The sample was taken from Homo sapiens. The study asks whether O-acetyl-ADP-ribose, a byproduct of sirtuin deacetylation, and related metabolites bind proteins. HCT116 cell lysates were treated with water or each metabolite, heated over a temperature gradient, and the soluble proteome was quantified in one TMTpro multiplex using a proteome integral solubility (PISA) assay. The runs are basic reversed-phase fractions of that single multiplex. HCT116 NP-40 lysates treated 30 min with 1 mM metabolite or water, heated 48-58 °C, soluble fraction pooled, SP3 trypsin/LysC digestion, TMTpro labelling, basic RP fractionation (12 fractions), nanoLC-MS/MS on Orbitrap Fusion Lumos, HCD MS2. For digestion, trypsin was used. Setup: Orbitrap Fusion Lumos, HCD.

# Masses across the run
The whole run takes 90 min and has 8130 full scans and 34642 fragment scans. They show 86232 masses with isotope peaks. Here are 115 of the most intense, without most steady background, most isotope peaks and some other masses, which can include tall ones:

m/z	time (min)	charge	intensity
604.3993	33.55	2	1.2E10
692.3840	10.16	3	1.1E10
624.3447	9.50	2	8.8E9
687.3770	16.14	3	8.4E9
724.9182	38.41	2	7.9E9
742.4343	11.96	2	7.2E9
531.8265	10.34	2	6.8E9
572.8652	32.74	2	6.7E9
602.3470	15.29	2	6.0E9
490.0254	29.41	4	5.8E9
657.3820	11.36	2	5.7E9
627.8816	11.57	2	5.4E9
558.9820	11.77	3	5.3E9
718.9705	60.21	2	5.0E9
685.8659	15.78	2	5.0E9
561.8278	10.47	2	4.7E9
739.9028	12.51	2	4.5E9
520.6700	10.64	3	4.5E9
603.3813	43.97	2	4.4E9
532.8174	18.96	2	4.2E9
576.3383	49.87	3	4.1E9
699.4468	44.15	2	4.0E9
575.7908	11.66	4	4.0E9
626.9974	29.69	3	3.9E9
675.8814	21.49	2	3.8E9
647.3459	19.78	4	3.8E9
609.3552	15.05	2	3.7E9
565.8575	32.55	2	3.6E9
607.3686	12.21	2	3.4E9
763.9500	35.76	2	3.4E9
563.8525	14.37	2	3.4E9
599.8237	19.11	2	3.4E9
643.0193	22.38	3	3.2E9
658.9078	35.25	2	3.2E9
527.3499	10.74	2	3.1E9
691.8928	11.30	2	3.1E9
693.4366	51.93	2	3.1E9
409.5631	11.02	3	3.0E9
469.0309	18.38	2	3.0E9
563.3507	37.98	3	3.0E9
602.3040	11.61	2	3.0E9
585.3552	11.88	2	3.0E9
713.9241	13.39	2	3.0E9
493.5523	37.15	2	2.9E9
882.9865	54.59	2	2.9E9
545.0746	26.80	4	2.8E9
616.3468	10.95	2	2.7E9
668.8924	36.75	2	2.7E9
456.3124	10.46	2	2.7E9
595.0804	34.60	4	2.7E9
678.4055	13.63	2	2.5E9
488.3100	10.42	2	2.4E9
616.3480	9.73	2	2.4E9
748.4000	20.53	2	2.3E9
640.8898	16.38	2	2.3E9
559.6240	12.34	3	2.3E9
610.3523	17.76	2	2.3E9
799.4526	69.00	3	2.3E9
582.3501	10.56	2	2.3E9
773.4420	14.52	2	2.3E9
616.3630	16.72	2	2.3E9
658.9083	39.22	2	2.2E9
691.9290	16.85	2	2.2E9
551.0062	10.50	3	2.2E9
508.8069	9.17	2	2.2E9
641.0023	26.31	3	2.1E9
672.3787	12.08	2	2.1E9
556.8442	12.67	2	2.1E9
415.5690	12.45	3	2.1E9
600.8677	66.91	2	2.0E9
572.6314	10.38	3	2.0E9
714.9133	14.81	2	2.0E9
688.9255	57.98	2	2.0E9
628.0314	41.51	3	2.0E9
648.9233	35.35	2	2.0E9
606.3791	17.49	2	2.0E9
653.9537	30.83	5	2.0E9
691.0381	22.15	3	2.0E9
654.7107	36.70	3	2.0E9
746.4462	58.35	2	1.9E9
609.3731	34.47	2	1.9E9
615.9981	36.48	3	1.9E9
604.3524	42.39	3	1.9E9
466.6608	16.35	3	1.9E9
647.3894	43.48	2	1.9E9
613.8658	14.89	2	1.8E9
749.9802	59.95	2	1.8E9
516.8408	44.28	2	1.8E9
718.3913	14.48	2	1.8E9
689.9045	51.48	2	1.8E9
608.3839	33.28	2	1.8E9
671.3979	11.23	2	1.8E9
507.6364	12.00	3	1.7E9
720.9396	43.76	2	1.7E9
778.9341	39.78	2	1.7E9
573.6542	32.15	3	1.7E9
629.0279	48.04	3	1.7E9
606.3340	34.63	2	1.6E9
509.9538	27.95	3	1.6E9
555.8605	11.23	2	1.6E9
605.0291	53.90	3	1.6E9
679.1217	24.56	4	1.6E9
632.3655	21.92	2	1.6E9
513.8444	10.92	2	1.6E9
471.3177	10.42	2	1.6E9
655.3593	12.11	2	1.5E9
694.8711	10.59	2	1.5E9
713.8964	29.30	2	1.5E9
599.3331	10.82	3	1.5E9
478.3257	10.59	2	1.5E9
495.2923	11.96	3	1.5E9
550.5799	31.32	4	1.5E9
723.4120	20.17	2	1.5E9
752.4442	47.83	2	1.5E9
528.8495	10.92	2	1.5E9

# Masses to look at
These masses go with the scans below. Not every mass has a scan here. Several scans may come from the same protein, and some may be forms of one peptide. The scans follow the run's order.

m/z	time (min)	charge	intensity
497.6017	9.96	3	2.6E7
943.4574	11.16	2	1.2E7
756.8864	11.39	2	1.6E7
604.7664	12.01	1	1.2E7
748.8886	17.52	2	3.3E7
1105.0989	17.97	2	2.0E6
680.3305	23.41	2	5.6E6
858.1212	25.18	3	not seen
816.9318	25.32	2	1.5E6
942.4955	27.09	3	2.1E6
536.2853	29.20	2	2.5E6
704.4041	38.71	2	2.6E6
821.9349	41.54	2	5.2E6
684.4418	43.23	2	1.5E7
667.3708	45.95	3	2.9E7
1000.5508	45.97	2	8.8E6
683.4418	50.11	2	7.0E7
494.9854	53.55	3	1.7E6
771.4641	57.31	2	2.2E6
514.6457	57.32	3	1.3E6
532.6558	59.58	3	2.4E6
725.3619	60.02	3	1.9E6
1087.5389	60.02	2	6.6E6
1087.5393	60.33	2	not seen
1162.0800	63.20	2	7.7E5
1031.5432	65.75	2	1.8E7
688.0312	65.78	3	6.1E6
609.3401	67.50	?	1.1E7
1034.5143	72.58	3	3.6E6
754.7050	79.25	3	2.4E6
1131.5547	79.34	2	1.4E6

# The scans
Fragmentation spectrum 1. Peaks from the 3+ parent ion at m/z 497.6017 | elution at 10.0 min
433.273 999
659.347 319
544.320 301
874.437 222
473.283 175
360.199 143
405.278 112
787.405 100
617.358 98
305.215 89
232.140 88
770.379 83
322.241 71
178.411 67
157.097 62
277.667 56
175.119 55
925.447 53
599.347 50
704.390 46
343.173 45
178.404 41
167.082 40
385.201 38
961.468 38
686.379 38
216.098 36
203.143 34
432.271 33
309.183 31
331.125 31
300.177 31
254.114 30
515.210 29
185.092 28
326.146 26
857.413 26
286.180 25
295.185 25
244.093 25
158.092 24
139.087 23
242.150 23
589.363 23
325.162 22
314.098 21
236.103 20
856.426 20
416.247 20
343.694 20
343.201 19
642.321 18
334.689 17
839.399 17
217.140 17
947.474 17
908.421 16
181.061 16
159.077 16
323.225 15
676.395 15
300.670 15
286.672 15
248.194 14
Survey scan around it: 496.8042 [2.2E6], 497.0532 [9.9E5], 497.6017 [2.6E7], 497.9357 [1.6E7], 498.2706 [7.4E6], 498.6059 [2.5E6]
Suggested sequence: (tmtpro)-QPSSQDALQGR [0.99]
Protein: Inactive tyrosine-protein kinase 7 (PTK7, Q13308)
Marked peaks:
- internal PS-CO, 157.097
- y1-NH3, 158.092
- internal PS-H2O, 167.082
- y1, 175.119
- internal PS, 185.092
- internal SQ, 216.098
- y2, 232.140
- internal LQ, 242.150
- internal QD, 244.093
- cleaved tag, 305.215
- internal SQD, 331.125
- y3-NH3, 343.173
- y3, 360.199
- y7-H2O^2+, 385.201
- a1, 405.278
- b1, 433.273
- y4, 473.283
- internal PSSQD, 515.210
- y5, 544.320
- a3, 589.363
- b3-H2O, 599.347
- b3, 617.358
- y6-NH3, 642.321
- y6, 659.347
- a4, 676.395
- b4-H2O, 686.379
- b4, 704.390
- y7-NH3, 770.379
- y7, 787.405
- y8-H2O, 856.426
- y8-NH3, 857.413
- y8, 874.437
- b6, 947.474
- y9, 961.468

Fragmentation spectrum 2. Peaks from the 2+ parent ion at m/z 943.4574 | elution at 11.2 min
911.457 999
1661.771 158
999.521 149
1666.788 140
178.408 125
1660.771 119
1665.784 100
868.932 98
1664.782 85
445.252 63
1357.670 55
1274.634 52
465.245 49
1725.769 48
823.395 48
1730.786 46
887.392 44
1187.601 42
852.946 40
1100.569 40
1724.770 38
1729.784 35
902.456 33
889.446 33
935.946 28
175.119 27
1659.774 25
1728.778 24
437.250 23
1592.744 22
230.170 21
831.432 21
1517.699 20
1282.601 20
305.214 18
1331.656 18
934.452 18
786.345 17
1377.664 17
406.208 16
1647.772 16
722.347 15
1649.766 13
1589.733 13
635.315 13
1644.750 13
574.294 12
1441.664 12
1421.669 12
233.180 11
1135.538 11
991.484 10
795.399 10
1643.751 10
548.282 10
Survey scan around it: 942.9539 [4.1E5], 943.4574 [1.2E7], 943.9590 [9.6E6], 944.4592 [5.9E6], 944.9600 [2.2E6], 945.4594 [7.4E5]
Suggested sequence: (tmtpro)-C(cam)M(ox)SSTPAGSIEAQAR [0.99]
Protein: Inactive tyrosine-protein kinase 7 (PTK7, Q13308)
Marked peaks:
- y1, 175.119
- cleaved tag, 305.214
- a1, 437.250
- y4, 445.252
- b1, 465.245
- b2-CH4SO, 548.282
- y5, 574.294
- b3-CH4SO, 635.315
- b4-CH4SO, 722.347
- b4, 786.345
- b5-CH4SO, 823.395
- y8, 831.432
- b5, 887.392
- parent-CH4SO^2+, 911.457
- parent-H2O^2+, 934.452
- b7-CH4SO, 991.484
- y10, 999.521
- y11, 1100.569
- b9-CH4SO, 1135.538
- y12, 1187.601
- y13, 1274.634
- y14-CH4SO, 1357.670
- b11-CH4SO, 1377.664
- y14, 1421.669
- b11, 1441.664

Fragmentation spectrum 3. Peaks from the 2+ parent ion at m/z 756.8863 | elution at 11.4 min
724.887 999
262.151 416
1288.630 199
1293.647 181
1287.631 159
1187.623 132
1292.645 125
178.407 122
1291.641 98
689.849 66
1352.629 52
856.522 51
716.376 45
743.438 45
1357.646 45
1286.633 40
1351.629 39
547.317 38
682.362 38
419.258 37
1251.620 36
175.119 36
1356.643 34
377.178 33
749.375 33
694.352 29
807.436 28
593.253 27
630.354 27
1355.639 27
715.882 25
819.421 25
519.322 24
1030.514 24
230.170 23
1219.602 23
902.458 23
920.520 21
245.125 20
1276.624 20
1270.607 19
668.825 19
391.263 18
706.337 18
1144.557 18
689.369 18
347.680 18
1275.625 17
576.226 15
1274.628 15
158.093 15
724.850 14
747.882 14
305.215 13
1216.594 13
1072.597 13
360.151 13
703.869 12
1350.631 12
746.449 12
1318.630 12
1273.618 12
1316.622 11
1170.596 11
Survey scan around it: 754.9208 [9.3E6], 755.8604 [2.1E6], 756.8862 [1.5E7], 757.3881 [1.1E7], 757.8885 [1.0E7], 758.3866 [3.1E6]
Suggested sequence: (tmtpro)-NQM(ox)LISEDSR [0.99]
Protein: Inactive tyrosine-protein kinase 7 (PTK7, Q13308)
Marked peaks:
- y1-NH3, 158.093
- y1, 175.119
- y2-NH3, 245.125
- y2, 262.151
- cleaved tag, 305.215
- y3-NH3, 360.151
- y3, 377.178
- a1, 391.263
- b1, 419.258
- a2, 519.322
- b2, 547.317
- y5-NH3, 576.226
- y5, 593.253
- b3-CH4SO, 630.354
- b3, 694.352
- y6, 706.337
- parent-CH4SO^2+, 724.887
- b4-CH4SO, 743.438
- parent-H2O^2+, 747.882
- b4, 807.436
- y7, 819.421
- b5-CH4SO, 856.522
- y8-CH4SO, 902.458
- b5, 920.520
- y9-CH4SO, 1030.514
- b7-CH4SO, 1072.597
- b8-CH4SO, 1187.623
- b8, 1251.620

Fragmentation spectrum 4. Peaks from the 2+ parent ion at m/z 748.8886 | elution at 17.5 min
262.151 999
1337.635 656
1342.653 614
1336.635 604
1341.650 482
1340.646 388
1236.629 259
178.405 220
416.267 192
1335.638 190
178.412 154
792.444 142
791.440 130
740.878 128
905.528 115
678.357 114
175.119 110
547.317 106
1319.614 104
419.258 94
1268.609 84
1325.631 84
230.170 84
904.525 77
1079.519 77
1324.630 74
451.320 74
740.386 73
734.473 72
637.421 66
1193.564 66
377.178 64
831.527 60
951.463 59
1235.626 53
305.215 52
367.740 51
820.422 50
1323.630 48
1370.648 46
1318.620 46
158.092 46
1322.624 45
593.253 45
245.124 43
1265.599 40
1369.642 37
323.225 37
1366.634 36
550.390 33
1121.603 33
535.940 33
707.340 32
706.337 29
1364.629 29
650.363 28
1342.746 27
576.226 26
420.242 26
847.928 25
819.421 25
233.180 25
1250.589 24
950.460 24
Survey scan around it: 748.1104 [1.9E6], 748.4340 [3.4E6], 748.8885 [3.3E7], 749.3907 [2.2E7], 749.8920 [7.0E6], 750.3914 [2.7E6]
Compared with scan 3, this peptide measures about 16.00 Da lighter. Recurring here: scan 3's b1, b2, y1, y2, y3, y5, y6 and y7. Moved by the same mass: scan 3's b3 to 678.357, b4 to 791.440, b5 to 904.525, b8 to 1235.626.
Suggested sequence: (tmtpro)-NQMLISEDSR [0.99]
Protein: Inactive tyrosine-protein kinase 7 (PTK7, Q13308)
Marked peaks:
- y1-NH3, 158.092
- y1, 175.119
- y2-NH3, 245.124
- y2, 262.151
- cleaved tag, 305.215
- y3, 377.178
- b1, 419.258
- b2, 547.317
- y5-NH3, 576.226
- y5, 593.253
- a3, 650.363
- b3, 678.357
- y6, 706.337
- b4, 791.440
- y7, 819.421
- b5, 904.525
- y8, 950.460
- b8, 1235.626

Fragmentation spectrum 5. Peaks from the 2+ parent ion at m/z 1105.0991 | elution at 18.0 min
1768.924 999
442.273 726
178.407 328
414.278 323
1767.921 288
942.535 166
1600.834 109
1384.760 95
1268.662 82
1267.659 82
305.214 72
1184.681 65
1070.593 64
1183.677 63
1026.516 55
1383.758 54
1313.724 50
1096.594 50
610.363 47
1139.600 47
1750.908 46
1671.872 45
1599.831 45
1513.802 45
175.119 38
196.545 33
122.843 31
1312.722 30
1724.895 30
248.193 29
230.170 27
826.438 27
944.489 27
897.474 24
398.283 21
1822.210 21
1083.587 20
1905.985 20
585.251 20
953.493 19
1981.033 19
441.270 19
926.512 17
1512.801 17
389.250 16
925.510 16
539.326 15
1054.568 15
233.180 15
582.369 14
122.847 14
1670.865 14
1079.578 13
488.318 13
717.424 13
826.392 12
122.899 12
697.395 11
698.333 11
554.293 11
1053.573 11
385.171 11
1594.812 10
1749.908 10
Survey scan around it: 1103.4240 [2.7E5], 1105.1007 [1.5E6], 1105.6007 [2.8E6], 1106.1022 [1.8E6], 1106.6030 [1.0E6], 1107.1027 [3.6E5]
Suggested sequence: (tmtpro)-HPASEAEIQPQTQVTLR [0.99]
Protein: Inactive tyrosine-protein kinase 7 (PTK7, Q13308)
Marked peaks:
- y1, 175.119
- cleaved tag, 305.214
- internal PASE, 385.171
- y3, 389.250
- a1, 414.278
- b1, 442.273
- y4, 488.318
- b2, 539.326
- internal PQTQV, 554.293
- a3, 582.369
- internal PASEAE, 585.251
- b3, 610.363
- b4, 697.395
- y6, 717.424
- b5, 826.438
- b6, 897.474
- y8-NH3, 925.510
- y8-NH3 M+1, 926.512
- y8, 942.535
- b7, 1026.516
- y9-NH3, 1053.573
- y9, 1070.593
- parent-NH3^2+, 1096.594
- b8, 1139.600
- y10, 1183.677
- y10 M+1, 1184.681
- b9, 1267.659
- b9 M+1, 1268.662
- y11, 1312.722
- y12, 1383.758
- y13, 1512.801
- y14, 1599.831
- y15, 1670.865
- y16-H2O, 1749.908
- y16-NH3, 1750.908
- y16, 1767.921

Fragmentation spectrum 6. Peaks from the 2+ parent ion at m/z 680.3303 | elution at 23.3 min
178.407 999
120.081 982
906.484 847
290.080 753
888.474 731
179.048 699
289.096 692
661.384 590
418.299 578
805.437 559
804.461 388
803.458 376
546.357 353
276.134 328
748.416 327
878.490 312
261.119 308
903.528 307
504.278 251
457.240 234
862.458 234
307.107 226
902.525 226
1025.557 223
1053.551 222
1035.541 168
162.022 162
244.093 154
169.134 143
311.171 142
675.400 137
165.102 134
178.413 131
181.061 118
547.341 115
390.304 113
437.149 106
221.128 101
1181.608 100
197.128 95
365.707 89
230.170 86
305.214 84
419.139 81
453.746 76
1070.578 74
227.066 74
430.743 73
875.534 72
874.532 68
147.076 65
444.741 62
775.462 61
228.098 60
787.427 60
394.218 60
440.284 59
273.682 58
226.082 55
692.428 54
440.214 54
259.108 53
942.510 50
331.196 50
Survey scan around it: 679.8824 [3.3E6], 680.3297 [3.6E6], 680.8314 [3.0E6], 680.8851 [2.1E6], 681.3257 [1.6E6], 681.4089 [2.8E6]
Suggested sequence: (tmtpro)-LQDSGTFQC(cam) [0.99]
Protein: Inactive tyrosine-protein kinase 7 (PTK7, Q13308)
Marked peaks:
- immonium F, 120.081
- y1, 179.048
- internal QD, 244.093
- internal FQ, 276.134
- y2-H2O, 289.096
- y2-NH3, 290.080
- cleaved tag, 305.214
- y2, 307.107
- a1, 390.304
- b1, 418.299
- y3-NH3, 437.149
- b2, 546.357
- b3, 661.384
- b4, 748.416
- b5-H2O, 787.427
- b5, 805.437
- a6, 878.490
- b6-H2O, 888.474
- b6, 906.484
- a7, 1025.557
- b7-H2O, 1035.541
- b7, 1053.551
- b8, 1181.608

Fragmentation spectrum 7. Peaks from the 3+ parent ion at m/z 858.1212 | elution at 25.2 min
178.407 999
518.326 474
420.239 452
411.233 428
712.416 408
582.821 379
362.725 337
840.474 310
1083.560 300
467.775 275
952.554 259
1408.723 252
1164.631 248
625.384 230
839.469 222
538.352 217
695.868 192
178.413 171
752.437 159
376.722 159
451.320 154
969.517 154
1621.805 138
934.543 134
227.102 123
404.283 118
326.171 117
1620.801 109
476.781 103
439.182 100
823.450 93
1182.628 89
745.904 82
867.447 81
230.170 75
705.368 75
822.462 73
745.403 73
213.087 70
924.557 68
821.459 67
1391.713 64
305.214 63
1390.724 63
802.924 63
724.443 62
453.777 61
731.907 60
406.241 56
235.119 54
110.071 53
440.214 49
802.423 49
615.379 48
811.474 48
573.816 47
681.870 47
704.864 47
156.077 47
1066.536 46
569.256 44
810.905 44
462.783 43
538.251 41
Suggested sequence: (tmtpro)-VNPHSLPDPEVNEQSSSK(tmtpro) [0.99]
Protein: Ribonucleases P/MRP protein subunit POP1 (POP1, Q99575)
Marked peaks:
- immonium H, 110.071
- internal PD, 213.087
- internal PE, 227.102
- internal PH, 235.119
- cleaved tag, 305.214
- internal LPD, 326.171
- b4^2+, 376.722
- b1, 404.283
- b5-H2O^2+, 411.233
- b5^2+, 420.239
- internal PDPE, 439.182
- internal PEVN, 440.214
- y1, 451.320
- b6-H2O^2+, 467.775
- b6^2+, 476.781
- b2, 518.326
- internal PDPEV, 538.251
- y2, 538.352
- internal PEVNE, 569.256
- b8-H2O^2+, 573.816
- b8^2+, 582.821
- b3, 615.379
- y3, 625.384
- b10^2+, 695.868
- y10^2+, 704.864
- y10^2+ M+1, 705.368
- y4, 712.416
- a4, 724.443
- b11^2+, 745.403
- b11^2+ M+1, 745.904
- b4, 752.437
- b12^2+, 802.423
- b12^2+ M+1, 802.924
- y12^2+, 810.905
- a5, 811.474
- b5-H2O, 821.459
- y5-H2O, 822.462
- y5-NH3, 823.450
- b5, 839.469
- y5, 840.474
- y13^2+, 867.447
- a6, 924.557
- b6-H2O, 934.543
- b6, 952.554
- y6, 969.517
- y7-NH3, 1066.536
- y7, 1083.560
- b8, 1164.631
- y8, 1182.628
- b10, 1390.724
- y10, 1408.723
- y12, 1620.801
- y12 M+1, 1621.805

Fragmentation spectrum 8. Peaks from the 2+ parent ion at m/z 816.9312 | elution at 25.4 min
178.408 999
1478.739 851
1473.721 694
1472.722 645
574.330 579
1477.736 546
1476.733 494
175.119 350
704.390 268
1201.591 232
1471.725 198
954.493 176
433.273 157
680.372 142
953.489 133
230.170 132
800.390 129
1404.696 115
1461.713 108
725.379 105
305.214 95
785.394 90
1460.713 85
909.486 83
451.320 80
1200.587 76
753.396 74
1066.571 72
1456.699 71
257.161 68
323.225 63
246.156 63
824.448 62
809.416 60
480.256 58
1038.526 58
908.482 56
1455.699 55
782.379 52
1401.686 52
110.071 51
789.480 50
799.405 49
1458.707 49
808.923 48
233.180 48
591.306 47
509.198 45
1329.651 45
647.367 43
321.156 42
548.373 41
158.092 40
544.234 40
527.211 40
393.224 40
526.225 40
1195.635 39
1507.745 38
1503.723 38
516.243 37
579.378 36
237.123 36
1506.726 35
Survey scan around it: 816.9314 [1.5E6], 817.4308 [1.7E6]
Suggested sequence: (tmtpro)-QYEVEIQTYR [0.90]
Protein: Centromere protein F (CENPF, P49454)
Marked peaks:
- y1-NH3, 158.092
- y1, 175.119
- cleaved tag, 305.214
- y2-NH3, 321.156
- b1, 433.273
- y5, 680.372
- b3, 725.379
- y6, 809.416
- b4, 824.448
- y7, 908.482
- b5, 953.489
- b6, 1066.571
- y9, 1200.587

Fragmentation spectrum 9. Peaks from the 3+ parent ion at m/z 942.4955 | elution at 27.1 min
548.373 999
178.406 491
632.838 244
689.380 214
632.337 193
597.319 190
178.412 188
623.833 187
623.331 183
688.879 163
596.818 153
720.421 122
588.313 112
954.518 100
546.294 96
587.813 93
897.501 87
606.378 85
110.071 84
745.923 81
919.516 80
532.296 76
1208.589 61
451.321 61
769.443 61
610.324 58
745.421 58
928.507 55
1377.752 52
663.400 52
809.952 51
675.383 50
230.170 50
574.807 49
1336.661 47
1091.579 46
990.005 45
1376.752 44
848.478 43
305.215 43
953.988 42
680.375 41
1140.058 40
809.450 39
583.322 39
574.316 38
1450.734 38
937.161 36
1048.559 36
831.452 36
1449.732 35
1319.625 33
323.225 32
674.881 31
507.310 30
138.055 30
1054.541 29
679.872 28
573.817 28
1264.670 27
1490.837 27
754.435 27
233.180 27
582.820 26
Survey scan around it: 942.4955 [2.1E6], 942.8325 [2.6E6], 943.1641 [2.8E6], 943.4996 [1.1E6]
Suggested sequence: (tmtpro)-TTVYQGHTALLQC(cam)EAQGDPK(tmtpro) [0.99]
Protein: Inactive tyrosine-protein kinase 7 (PTK7, Q13308)
Marked peaks:
- immonium H, 110.071
- cleaved tag, 305.215
- y1, 451.321
- b2, 507.310
- b7^2+, 546.294
- y2, 548.373
- b8-H2O^2+, 587.813
- b8-H2O^2+ M+1, 588.313
- b8^2+, 596.818
- b8^2+ M+1, 597.319
- b3, 606.378
- b9-H2O^2+, 623.331
- b9-H2O^2+ M+1, 623.833
- b9^2+, 632.337
- b9^2+ M+1, 632.838
- y3, 663.400
- b10-H2O^2+, 679.872
- b10-H2O^2+ M+1, 680.375
- b10^2+, 688.879
- b10^2+ M+1, 689.380
- y4, 720.421
- b11^2+, 745.421
- b11^2+ M+1, 745.923
- b4, 769.443
- b12^2+, 809.450
- b12^2+ M+1, 809.952
- y5-NH3, 831.452
- y5, 848.478
- b5, 897.501
- y6, 919.516
- b14^2+, 953.988
- b6, 954.518
- y7, 1048.559
- b7, 1091.579
- y8, 1208.589
- y9-NH3, 1319.625
- y9, 1336.661
- b10, 1376.752
- b10 M+1, 1377.752
- y10, 1449.732
- y10 M+1, 1450.734

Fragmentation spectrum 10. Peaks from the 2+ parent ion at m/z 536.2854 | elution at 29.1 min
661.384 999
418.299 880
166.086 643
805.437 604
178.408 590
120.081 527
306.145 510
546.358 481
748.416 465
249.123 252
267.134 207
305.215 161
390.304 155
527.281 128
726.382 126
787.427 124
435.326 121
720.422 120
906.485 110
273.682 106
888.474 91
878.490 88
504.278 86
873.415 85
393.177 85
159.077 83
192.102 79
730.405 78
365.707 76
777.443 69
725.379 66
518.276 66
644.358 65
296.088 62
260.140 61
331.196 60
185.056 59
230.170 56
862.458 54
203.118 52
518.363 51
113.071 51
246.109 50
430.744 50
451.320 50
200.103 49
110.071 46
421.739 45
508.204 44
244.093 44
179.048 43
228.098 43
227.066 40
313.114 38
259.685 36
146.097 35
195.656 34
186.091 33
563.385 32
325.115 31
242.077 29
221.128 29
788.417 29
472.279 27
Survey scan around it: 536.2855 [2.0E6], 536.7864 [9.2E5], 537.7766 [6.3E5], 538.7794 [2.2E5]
Compared with scan 6, this peptide measures about 288.09 Da lighter. Recurring here: scan 6's b1, b2, b3, b4, b5 and b6.
Suggested sequence: (tmtpro)-LQDSGTF [0.99]
Protein: Inactive tyrosine-protein kinase 7 (PTK7, Q13308)
Marked peaks:
- immonium F, 120.081
- internal GT, 159.077
- y1, 166.086
- internal SGT-H2O, 228.098
- internal QD, 244.093
- internal SGT, 246.109
- y2-H2O, 249.123
- y2, 267.134
- cleaved tag, 305.215
- y3-H2O, 306.145
- a1, 390.304
- y4-H2O, 393.177
- b1, 418.299
- y5-H2O, 508.204
- a2, 518.363
- parent-H2O^2+, 527.281
- b2, 546.358
- b3-NH3, 644.358
- b3, 661.384
- a4, 720.422
- b4-H2O, 730.405
- b4, 748.416
- a5, 777.443
- b5-H2O, 787.427
- b5-NH3, 788.417
- b5, 805.437
- a6, 878.490
- b6-H2O, 888.474
- b6, 906.485

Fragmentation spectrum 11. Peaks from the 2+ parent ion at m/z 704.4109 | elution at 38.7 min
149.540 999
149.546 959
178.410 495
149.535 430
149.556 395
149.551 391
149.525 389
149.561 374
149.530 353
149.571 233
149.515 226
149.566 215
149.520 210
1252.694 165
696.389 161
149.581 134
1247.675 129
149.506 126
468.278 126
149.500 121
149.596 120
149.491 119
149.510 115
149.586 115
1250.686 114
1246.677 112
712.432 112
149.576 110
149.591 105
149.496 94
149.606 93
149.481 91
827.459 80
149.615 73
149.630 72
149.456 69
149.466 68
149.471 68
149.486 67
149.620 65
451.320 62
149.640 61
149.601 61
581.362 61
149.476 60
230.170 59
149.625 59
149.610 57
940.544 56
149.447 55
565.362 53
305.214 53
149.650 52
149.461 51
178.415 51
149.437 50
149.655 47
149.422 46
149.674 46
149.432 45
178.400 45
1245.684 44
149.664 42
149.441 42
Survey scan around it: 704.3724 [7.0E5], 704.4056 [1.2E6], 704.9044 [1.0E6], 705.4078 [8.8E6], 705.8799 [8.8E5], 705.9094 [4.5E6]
Suggested sequence: (tmtpro)-YLDFGGK(tmtpro) [0.35]; or (tmtpro)-YIDFGGK(tmtpro) [0.35]
The sequence fits with Ile and with Leu.
Protein: Beta-1-syntrophin (SNTB1, Q13884) (or a close relative), if the peptide is right
Marked peaks under the best match:
- cleaved tag, 305.214
- y1, 451.320
- b1, 468.278
- y3, 565.362
- b2, 581.362
- b3, 696.389
- y4, 712.432
- y5, 827.459
- y6, 940.544

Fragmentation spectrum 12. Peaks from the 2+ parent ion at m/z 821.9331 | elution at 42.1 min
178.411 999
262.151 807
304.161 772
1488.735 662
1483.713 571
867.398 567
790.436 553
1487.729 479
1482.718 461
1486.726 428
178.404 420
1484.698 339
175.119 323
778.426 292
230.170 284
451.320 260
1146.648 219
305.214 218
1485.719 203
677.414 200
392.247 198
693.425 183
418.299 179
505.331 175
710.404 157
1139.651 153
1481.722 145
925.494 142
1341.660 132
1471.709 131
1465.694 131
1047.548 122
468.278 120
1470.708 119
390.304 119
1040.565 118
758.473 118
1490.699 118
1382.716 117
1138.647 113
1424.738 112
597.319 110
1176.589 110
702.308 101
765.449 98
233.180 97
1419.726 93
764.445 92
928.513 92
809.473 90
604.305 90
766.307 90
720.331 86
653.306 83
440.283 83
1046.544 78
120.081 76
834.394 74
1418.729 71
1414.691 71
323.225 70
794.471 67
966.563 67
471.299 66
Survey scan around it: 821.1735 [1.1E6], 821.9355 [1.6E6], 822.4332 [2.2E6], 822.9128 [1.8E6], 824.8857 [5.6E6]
Suggested sequence: (tmtpro)-YELVTELNDSR [0.90]
Protein: Centromere protein F (CENPF, P49454)
Marked peaks:
- y1, 175.119
- y2, 262.151
- cleaved tag, 305.214
- a1, 440.283
- b1, 468.278
- b2, 597.319
- y5, 604.305
- b3, 710.404
- b4, 809.473
- y7, 834.394
- y9, 1046.544

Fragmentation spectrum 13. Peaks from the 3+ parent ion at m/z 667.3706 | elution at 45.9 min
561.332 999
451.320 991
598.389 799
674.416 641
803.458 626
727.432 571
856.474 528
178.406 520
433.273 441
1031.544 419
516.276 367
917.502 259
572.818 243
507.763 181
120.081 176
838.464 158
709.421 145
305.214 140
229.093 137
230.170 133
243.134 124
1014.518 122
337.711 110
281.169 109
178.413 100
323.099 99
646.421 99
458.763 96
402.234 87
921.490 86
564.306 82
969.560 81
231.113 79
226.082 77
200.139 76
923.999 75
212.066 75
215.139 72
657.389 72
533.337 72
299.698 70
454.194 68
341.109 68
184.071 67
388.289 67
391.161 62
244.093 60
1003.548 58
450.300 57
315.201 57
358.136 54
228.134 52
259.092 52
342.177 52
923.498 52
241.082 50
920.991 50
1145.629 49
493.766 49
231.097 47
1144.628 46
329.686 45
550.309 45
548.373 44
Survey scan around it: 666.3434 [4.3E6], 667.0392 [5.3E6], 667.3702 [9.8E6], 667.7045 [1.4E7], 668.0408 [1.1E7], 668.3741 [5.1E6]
Suggested sequence: (tmtpro)-QQLENNLEEFK(tmtpro) [0.99]
Protein: Centromere protein F (CENPF, P49454)
Marked peaks:
- immonium F, 120.081
- internal NL-CO, 200.139
- internal LE-CO, 215.139
- internal EN-H2O, 226.082
- internal NL, 228.134
- internal NN, 229.093
- internal EE-CO, 231.097
- internal EE-H2O, 241.082
- internal LE, 243.134
- internal EN, 244.093
- internal EE, 259.092
- y2^2+, 299.698
- cleaved tag, 305.214
- internal NNL, 342.177
- internal ENN, 358.136
- b1, 433.273
- y1, 451.320
- a2, 533.337
- b2, 561.332
- y2, 598.389
- a3, 646.421
- b3-NH3, 657.389
- b3, 674.416
- y3-H2O, 709.421
- y3, 727.432
- b4, 803.458
- y4-H2O, 838.464
- y4, 856.474
- b5, 917.502
- y5, 969.560
- a6, 1003.548
- b6-NH3, 1014.518
- b6, 1031.544
- b7, 1144.628
- b7 M+1, 1145.629

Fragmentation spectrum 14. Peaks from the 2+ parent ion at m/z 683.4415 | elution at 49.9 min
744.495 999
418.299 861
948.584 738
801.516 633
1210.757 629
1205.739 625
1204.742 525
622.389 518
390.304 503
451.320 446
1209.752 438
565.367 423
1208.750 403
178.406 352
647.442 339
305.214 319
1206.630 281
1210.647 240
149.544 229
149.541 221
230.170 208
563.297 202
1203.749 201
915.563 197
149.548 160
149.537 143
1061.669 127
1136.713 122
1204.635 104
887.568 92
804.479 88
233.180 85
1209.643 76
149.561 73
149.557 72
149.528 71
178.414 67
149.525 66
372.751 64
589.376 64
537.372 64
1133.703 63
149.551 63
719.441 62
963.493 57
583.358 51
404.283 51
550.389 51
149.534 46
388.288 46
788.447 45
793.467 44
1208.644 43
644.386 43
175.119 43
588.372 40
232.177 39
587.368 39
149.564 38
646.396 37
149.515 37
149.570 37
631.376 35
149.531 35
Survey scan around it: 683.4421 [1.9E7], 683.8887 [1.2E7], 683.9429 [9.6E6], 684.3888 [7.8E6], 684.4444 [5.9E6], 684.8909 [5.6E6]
Suggested sequence: (tmtpro)-IFGPPVK(tmtpro) [0.99]
Protein: GMP synthase [glutamine-hydrolyzing] (GMPS, P49915)
Marked peaks:
- cleaved tag, 305.214
- y4^2+, 372.751
- a1, 390.304
- b1, 418.299
- y1, 451.320
- a2, 537.372
- y2, 550.389
- b2, 565.367
- b3, 622.389
- y3, 647.442
- b4, 719.441
- y4, 744.495
- y5, 801.516
- a6, 887.568
- b6, 915.563
- y6, 948.584

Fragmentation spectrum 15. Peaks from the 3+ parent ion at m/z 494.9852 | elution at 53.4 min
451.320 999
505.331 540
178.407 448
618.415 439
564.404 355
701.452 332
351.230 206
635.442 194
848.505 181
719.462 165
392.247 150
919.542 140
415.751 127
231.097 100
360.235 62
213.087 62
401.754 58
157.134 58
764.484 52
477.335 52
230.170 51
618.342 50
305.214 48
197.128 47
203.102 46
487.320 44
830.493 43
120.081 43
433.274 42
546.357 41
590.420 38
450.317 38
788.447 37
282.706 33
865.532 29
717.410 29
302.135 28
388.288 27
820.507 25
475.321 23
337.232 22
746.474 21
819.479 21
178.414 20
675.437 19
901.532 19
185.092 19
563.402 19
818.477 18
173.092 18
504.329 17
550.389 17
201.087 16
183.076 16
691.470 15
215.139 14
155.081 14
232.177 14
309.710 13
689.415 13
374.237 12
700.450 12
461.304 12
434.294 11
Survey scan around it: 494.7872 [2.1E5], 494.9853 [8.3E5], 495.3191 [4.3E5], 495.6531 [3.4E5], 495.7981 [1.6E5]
Suggested sequence: (tmtpro)-SILTEAIK(tmtpro) [0.99]
Protein: Ribonucleases P/MRP protein subunit POP1 (POP1, Q99575)
Marked peaks:
- internal EA-CO, 173.092
- internal EA-H2O, 183.076
- internal LT-H2O, 197.128
- internal EA, 201.087
- internal TE-CO, 203.102
- internal TE-H2O, 213.087
- internal LT, 215.139
- internal TE, 231.097
- y2^2+, 282.706
- internal TEA, 302.135
- cleaved tag, 305.214
- y3-NH3^2+, 309.710
- y4-NH3^2+, 374.237
- b1, 392.247
- y5^2+, 433.274
- y1-NH3, 434.294
- y1, 451.320
- a2, 477.335
- b2-H2O, 487.320
- b2, 505.331
- y7^2+, 546.357
- y2, 564.404
- a3, 590.420
- b3, 618.415
- y3, 635.442
- a4, 691.470
- b4-H2O, 701.452
- b4, 719.462
- y4-H2O, 746.474
- y4, 764.484
- a5, 820.507
- b5-H2O, 830.493
- b5, 848.505
- y5, 865.532
- b6-H2O, 901.532
- b6, 919.542

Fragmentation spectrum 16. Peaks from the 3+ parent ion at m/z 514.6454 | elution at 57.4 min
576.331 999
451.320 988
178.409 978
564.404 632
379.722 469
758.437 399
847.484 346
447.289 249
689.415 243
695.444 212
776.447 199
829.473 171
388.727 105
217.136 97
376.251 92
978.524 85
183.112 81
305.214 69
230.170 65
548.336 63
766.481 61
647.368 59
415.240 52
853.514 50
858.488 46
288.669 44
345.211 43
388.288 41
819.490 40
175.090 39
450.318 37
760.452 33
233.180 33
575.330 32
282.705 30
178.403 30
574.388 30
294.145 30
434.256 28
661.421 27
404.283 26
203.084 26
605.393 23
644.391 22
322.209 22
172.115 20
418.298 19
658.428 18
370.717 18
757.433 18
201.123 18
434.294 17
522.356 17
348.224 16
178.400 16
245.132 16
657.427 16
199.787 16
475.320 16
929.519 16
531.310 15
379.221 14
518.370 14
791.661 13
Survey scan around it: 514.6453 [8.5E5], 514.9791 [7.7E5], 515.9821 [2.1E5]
Suggested sequence: (tmtpro)-AAEISAMLK(tmtpro) [0.99]
Protein: Ribonucleases P/MRP protein subunit POP1 (POP1, Q99575)
Marked peaks:
- internal AM-CO, 175.090
- internal IS-H2O, 183.112
- internal IS, 201.123
- internal AM, 203.084
- internal ML-CO, 217.136
- internal ML, 245.132
- y2^2+, 282.705
- cleaved tag, 305.214
- y3^2+, 348.224
- b1, 376.251
- y1-NH3, 434.294
- b2, 447.289
- y1, 451.320
- a3, 548.336
- y2, 564.404
- y8-NH3^2+, 575.330
- b3, 576.331
- a4, 661.421
- b4, 689.415
- y3, 695.444
- b5-H2O, 758.437
- y4, 766.481
- b5, 776.447
- a6, 819.490
- b6-H2O, 829.473
- b6, 847.484
- y5, 853.514
- b7, 978.524

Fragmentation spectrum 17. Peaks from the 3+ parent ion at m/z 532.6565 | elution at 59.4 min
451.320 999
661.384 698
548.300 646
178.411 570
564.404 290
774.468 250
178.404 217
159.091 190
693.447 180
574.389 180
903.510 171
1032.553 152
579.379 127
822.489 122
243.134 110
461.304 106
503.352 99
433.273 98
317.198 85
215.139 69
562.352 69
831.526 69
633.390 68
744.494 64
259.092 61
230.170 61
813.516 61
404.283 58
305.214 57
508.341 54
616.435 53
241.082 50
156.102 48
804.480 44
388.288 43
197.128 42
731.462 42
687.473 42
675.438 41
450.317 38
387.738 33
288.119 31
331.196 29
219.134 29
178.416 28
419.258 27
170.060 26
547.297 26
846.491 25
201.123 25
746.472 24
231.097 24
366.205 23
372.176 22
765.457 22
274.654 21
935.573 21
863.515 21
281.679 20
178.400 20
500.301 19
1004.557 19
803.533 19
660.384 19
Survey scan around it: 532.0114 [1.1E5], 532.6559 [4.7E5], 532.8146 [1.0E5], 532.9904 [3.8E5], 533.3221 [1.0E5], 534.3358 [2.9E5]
Suggested sequence: (tmtpro)-QDILEEIK(tmtpro) [0.99]
Protein: Ribonucleases P/MRP protein subunit POP1 (POP1, Q99575)
Marked peaks:
- internal LE-CO, 215.139
- internal EE-CO, 231.097
- internal EE-H2O, 241.082
- internal LE, 243.134
- internal EE, 259.092
- cleaved tag, 305.214
- internal LEE, 372.176
- b1, 433.273
- y1, 451.320
- b2, 548.300
- y2, 564.404
- a3, 633.390
- b3, 661.384
- y3-H2O, 675.438
- y3, 693.447
- a4, 746.472
- b4, 774.468
- y4-H2O, 804.480
- y4, 822.489
- b5, 903.510
- y5, 935.573
- a6, 1004.557
- b6, 1032.553

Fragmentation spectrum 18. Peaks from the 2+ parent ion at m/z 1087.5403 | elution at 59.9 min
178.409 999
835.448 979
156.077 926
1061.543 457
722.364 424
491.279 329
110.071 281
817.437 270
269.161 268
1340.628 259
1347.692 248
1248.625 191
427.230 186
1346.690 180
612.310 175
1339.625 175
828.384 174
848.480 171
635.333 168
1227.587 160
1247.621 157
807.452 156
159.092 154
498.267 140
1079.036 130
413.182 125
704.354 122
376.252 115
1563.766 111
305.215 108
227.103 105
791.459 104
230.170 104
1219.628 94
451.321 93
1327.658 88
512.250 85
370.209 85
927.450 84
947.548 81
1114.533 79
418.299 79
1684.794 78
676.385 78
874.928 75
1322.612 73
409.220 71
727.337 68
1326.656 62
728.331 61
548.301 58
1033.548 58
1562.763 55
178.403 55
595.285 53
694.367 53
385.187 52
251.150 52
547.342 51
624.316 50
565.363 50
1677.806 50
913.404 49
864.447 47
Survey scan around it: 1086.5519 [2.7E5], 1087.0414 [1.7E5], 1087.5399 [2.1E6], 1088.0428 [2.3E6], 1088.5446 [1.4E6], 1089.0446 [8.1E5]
Suggested sequence: (tmtpro)-ADGSSLPEWVTDNAGTLH [0.99]
Protein: Inactive tyrosine-protein kinase 7 (PTK7, Q13308)
Marked peaks:
- immonium H, 110.071
- y1, 156.077
- immonium W, 159.092
- internal PE, 227.103
- y2-H2O, 251.150
- y2, 269.161
- cleaved tag, 305.215
- y3, 370.209
- b1, 376.252
- y4-H2O, 409.220
- internal PEW, 413.182
- y4, 427.230
- b2, 491.279
- y5, 498.267
- internal PEWV, 512.250
- b3, 548.301
- y6-NH3, 595.285
- y6, 612.310
- b4, 635.333
- a5, 694.367
- b5-H2O, 704.354
- b5, 722.364
- y7, 727.337
- a6, 807.452
- b6-H2O, 817.437
- y8, 828.384
- b6, 835.448
- y9, 927.450
- a8, 1033.548
- b8, 1061.543
- a9, 1219.628
- b9, 1247.621
- b9 M+1, 1248.625
- y12-NH3, 1322.612
- y12, 1339.625
- y12 M+1, 1340.628
- b10, 1346.690
- b10 M+1, 1347.692
- b12, 1562.763

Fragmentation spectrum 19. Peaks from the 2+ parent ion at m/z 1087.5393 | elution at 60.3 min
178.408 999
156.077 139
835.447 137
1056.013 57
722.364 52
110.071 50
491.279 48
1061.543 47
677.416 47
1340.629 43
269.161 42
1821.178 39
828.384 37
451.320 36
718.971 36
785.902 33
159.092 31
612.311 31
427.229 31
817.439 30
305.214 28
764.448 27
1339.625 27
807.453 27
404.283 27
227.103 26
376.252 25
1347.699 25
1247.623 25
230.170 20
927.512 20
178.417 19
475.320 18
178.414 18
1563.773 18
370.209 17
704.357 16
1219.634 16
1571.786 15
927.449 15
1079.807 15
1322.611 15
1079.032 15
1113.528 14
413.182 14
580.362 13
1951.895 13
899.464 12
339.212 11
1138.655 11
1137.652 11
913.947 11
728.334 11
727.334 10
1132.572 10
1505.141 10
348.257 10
The same precursor as scan 18 and at about the same time. The peaks in common include that scan's y2, y3, y4, y6, y7, y8, y9 and y12.
Suggested sequence: (tmtpro)-ADGSSLPEWVTDNAGTLH [0.99]
Protein: Inactive tyrosine-protein kinase 7 (PTK7, Q13308)
Marked peaks:
- immonium H, 110.071
- y1, 156.077
- immonium W, 159.092
- y2, 269.161
- cleaved tag, 305.214
- a1, 348.257
- y3, 370.209
- b1, 376.252
- internal PEW, 413.182
- y4, 427.229
- b2, 491.279
- y6, 612.311
- b5-H2O, 704.357
- b5, 722.364
- y7, 727.334
- a6, 807.453
- b6-H2O, 817.439
- y8, 828.384
- b6, 835.447
- y9, 927.449
- b8, 1061.543
- parent-NH3^2+, 1079.032
- y10, 1113.528
- a9, 1219.634
- b9, 1247.623
- y12-NH3, 1322.611
- y12, 1339.625
- y12 M+1, 1340.629

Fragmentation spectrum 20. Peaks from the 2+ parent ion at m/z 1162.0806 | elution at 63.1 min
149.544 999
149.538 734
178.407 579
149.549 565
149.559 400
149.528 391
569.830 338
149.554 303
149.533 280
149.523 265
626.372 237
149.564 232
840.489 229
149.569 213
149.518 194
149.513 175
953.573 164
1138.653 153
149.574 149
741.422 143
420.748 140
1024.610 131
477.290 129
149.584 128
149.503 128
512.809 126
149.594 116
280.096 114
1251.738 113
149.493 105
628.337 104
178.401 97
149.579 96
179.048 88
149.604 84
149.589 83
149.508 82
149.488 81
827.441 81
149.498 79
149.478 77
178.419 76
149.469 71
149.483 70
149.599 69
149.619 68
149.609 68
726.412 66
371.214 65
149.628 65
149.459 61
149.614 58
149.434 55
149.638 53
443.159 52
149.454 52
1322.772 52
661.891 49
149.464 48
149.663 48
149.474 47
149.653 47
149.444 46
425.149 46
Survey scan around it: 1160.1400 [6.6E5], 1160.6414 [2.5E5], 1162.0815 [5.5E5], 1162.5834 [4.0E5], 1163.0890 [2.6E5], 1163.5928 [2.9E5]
Suggested sequence: (tmtpro)-GHELVLANIAESDAGVYTC(cam) [0.99]
Protein: Inactive tyrosine-protein kinase 7 (PTK7, Q13308)
Marked peaks:
- y1, 179.048
- y2, 280.096
- y3-H2O, 425.149
- y3, 443.159
- b9^2+, 626.372
- b3, 628.337
- b10^2+, 661.891
- b11^2+, 726.412
- b4, 741.422
- b13^2+, 827.441
- b5, 840.489
- b6, 953.573
- b7, 1024.610
- b8, 1138.653
- b9, 1251.738
- b10, 1322.772

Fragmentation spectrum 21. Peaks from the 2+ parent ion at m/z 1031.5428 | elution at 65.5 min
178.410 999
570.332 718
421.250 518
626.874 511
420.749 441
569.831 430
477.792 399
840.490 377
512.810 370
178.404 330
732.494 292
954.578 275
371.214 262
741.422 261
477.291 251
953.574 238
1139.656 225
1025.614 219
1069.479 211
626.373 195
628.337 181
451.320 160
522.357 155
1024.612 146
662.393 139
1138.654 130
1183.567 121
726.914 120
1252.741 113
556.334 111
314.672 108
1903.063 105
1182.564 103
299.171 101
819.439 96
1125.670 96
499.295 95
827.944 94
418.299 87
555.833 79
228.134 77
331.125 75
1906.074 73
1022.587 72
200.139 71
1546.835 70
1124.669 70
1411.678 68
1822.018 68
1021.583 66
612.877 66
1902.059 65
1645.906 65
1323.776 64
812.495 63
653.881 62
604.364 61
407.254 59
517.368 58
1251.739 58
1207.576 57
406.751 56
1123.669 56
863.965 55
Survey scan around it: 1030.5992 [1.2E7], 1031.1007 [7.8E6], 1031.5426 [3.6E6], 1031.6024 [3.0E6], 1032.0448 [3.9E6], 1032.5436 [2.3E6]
Relative to scan 20, this peptide measures about 261.08 Da lighter. Shared peaks include scan 20's b3, b4, b5, b6, b7, b8, b9 and b9^2+.
Suggested sequence: (tmtpro)-GHELVLANIAESDAGVY [0.99]
Protein: Inactive tyrosine-protein kinase 7 (PTK7, Q13308)
Marked peaks:
- b2, 499.295
- b8^2+, 569.831
- b9^2+, 626.373
- b3, 628.337
- b4, 741.422
- a5, 812.495
- b5, 840.490
- b6, 953.574
- b6 M+1, 954.578
- b7, 1024.612
- b8, 1138.654
- b9, 1251.739

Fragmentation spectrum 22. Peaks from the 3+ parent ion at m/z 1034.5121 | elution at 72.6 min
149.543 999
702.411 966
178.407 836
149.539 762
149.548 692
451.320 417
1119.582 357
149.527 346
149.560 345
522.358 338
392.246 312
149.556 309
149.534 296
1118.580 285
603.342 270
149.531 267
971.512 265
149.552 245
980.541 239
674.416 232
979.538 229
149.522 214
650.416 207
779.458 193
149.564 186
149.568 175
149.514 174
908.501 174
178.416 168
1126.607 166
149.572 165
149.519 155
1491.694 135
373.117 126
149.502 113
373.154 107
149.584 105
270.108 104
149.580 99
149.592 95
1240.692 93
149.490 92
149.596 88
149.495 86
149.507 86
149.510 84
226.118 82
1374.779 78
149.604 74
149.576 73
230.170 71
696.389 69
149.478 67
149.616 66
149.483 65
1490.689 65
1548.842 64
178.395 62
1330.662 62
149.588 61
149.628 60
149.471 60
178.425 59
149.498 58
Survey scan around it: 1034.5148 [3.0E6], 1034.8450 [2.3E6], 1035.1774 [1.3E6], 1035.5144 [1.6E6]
Suggested sequence: (tmtpro)-SPNVPGDFPDC(cam)PAGM(ox)LFAEEQAK(tmtpro) [0.99]
Protein: Ribonucleases P/MRP protein subunit POP1 (POP1, Q99575)
Marked peaks:
- internal PAG, 226.118
- internal PGD, 270.108
- internal PDC(cam), 373.117
- internal PAGM(ox), 373.154
- b1, 392.246
- y1, 451.320
- y2, 522.358
- b3, 603.342
- y3, 650.416
- a4, 674.416
- b4, 702.411
- y4, 779.458
- y5, 908.501
- b7, 971.512
- y6, 979.538
- y6 M+1, 980.541
- b8, 1118.580
- b8 M+1, 1119.582
- y7, 1126.607
- b10, 1330.662
- b11, 1490.689

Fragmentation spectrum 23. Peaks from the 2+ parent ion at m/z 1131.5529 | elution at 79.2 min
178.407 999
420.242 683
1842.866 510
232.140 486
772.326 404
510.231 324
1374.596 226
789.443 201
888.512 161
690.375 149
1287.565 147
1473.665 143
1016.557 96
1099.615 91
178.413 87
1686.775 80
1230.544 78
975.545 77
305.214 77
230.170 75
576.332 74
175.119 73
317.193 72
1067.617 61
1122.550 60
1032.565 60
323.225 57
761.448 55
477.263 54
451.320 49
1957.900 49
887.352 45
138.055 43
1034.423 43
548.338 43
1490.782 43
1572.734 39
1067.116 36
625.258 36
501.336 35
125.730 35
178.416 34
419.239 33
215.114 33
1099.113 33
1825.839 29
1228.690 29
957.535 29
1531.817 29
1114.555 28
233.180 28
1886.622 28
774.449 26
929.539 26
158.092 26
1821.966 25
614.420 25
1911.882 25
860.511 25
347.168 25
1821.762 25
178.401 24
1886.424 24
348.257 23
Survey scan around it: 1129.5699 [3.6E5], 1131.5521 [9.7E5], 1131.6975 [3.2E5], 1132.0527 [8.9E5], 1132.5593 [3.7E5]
Suggested sequence: (tmtpro)-N(deam)GVNVVSGPVFDFDYDGR [0.99]
Protein: Ectonucleotide pyrophosphatase/phosphodiesterase family member 1 (ENPP1, P22413)
Marked peaks:
- y1-NH3, 158.092
- y1, 175.119
- y2-NH3, 215.114
- y2, 232.140
- cleaved tag, 305.214
- y3, 347.168
- b1, 420.242
- b2, 477.263
- y4, 510.231
- a3, 548.338
- b3, 576.332
- y5, 625.258
- b4, 690.375
- a5, 761.448
- y6, 772.326
- b5, 789.443
- a6, 860.511
- y7, 887.352
- b6, 888.512
- b7-H2O, 957.535
- b7, 975.545
- b8, 1032.565
- y8, 1034.423
- parent-H2O^2+, 1122.550
- b10, 1228.690
- y10, 1230.544
- y11, 1287.565
- y12, 1374.596
- y13, 1473.665
- b12, 1490.782
- y14, 1572.734
- y15, 1686.775
- y17-NH3, 1825.839
- y17, 1842.866

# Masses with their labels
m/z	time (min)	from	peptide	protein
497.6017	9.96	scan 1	(tmtpro)-QPSSQDALQGR	PTK7
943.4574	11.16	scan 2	(tmtpro)-C(cam)M(ox)SSTPAGSIEAQAR	PTK7
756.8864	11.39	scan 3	(tmtpro)-NQM(ox)LISEDSR	PTK7
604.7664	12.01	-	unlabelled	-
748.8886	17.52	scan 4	(tmtpro)-NQMLISEDSR	PTK7
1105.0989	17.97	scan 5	(tmtpro)-HPASEAEIQPQTQVTLR	PTK7
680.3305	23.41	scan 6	(tmtpro)-LQDSGTFQC(cam)	PTK7
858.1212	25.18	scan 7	(tmtpro)-VNPHSLPDPEVNEQSSSK(tmtpro)	POP1
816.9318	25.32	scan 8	(tmtpro)-QYEVEIQTYR	CENPF
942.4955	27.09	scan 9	(tmtpro)-TTVYQGHTALLQC(cam)EAQGDPK(tmtpro)	PTK7
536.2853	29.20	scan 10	(tmtpro)-LQDSGTF	PTK7
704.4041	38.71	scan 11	(tmtpro)-YLDFGGK(tmtpro) (only a guess)	SNTB1 (or a close relative), if the peptide is right
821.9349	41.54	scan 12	(tmtpro)-YELVTELNDSR	CENPF
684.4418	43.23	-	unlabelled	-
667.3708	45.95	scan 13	(tmtpro)-QQLENNLEEFK(tmtpro)	CENPF
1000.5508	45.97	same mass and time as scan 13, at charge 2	(tmtpro)-QQLENNLEEFK(tmtpro)	CENPF
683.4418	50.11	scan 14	(tmtpro)-IFGPPVK(tmtpro)	GMPS
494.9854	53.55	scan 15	(tmtpro)-SILTEAIK(tmtpro)	POP1
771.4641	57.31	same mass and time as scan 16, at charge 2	(tmtpro)-AAEISAMLK(tmtpro)	POP1
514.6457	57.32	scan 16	(tmtpro)-AAEISAMLK(tmtpro)	POP1
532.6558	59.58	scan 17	(tmtpro)-QDILEEIK(tmtpro)	POP1
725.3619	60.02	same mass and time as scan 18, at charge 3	(tmtpro)-ADGSSLPEWVTDNAGTLH	PTK7
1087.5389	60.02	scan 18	(tmtpro)-ADGSSLPEWVTDNAGTLH	PTK7
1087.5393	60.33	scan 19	(tmtpro)-ADGSSLPEWVTDNAGTLH	PTK7
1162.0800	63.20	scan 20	(tmtpro)-GHELVLANIAESDAGVYTC(cam)	PTK7
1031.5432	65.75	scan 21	(tmtpro)-GHELVLANIAESDAGVY	PTK7
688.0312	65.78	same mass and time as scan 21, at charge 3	(tmtpro)-GHELVLANIAESDAGVY	PTK7
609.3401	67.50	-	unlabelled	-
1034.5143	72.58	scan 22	(tmtpro)-SPNVPGDFPDC(cam)PAGM(ox)LFAEEQAK(tmtpro)	POP1
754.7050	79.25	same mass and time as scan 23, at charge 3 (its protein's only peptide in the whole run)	(tmtpro)-N(deam)GVNVVSGPVFDFDYDGR	ENPP1 (rests on one peptide)
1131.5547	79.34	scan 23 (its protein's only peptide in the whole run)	(tmtpro)-N(deam)GVNVVSGPVFDFDYDGR	ENPP1 (rests on one peptide)

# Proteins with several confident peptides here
- Scans 1, 2, 3, 4, 5, 6, 9, 10, 18, 19, 20 and 21: 10 peptides of Inactive tyrosine-protein kinase 7 (PTK7, Q13308). These scans cover residues 37-47, 93-101, 133-149, 373-391, 448-457, 481-495, 539-556 and 601-620 of its 1070 residues.
- Scans 7, 15, 16, 17 and 22: 5 peptides of Ribonucleases P/MRP protein subunit POP1 (POP1, Q99575). These scans cover residues 61-78, 112-120, 337-344, 441-448 and 656-678 of its 1024 residues.
- Scans 8, 12 and 13: 3 peptides of Centromere protein F (CENPF, P49454). These scans cover residues 447-457, 1315-1325 and 2720-2729 of its 3114 residues.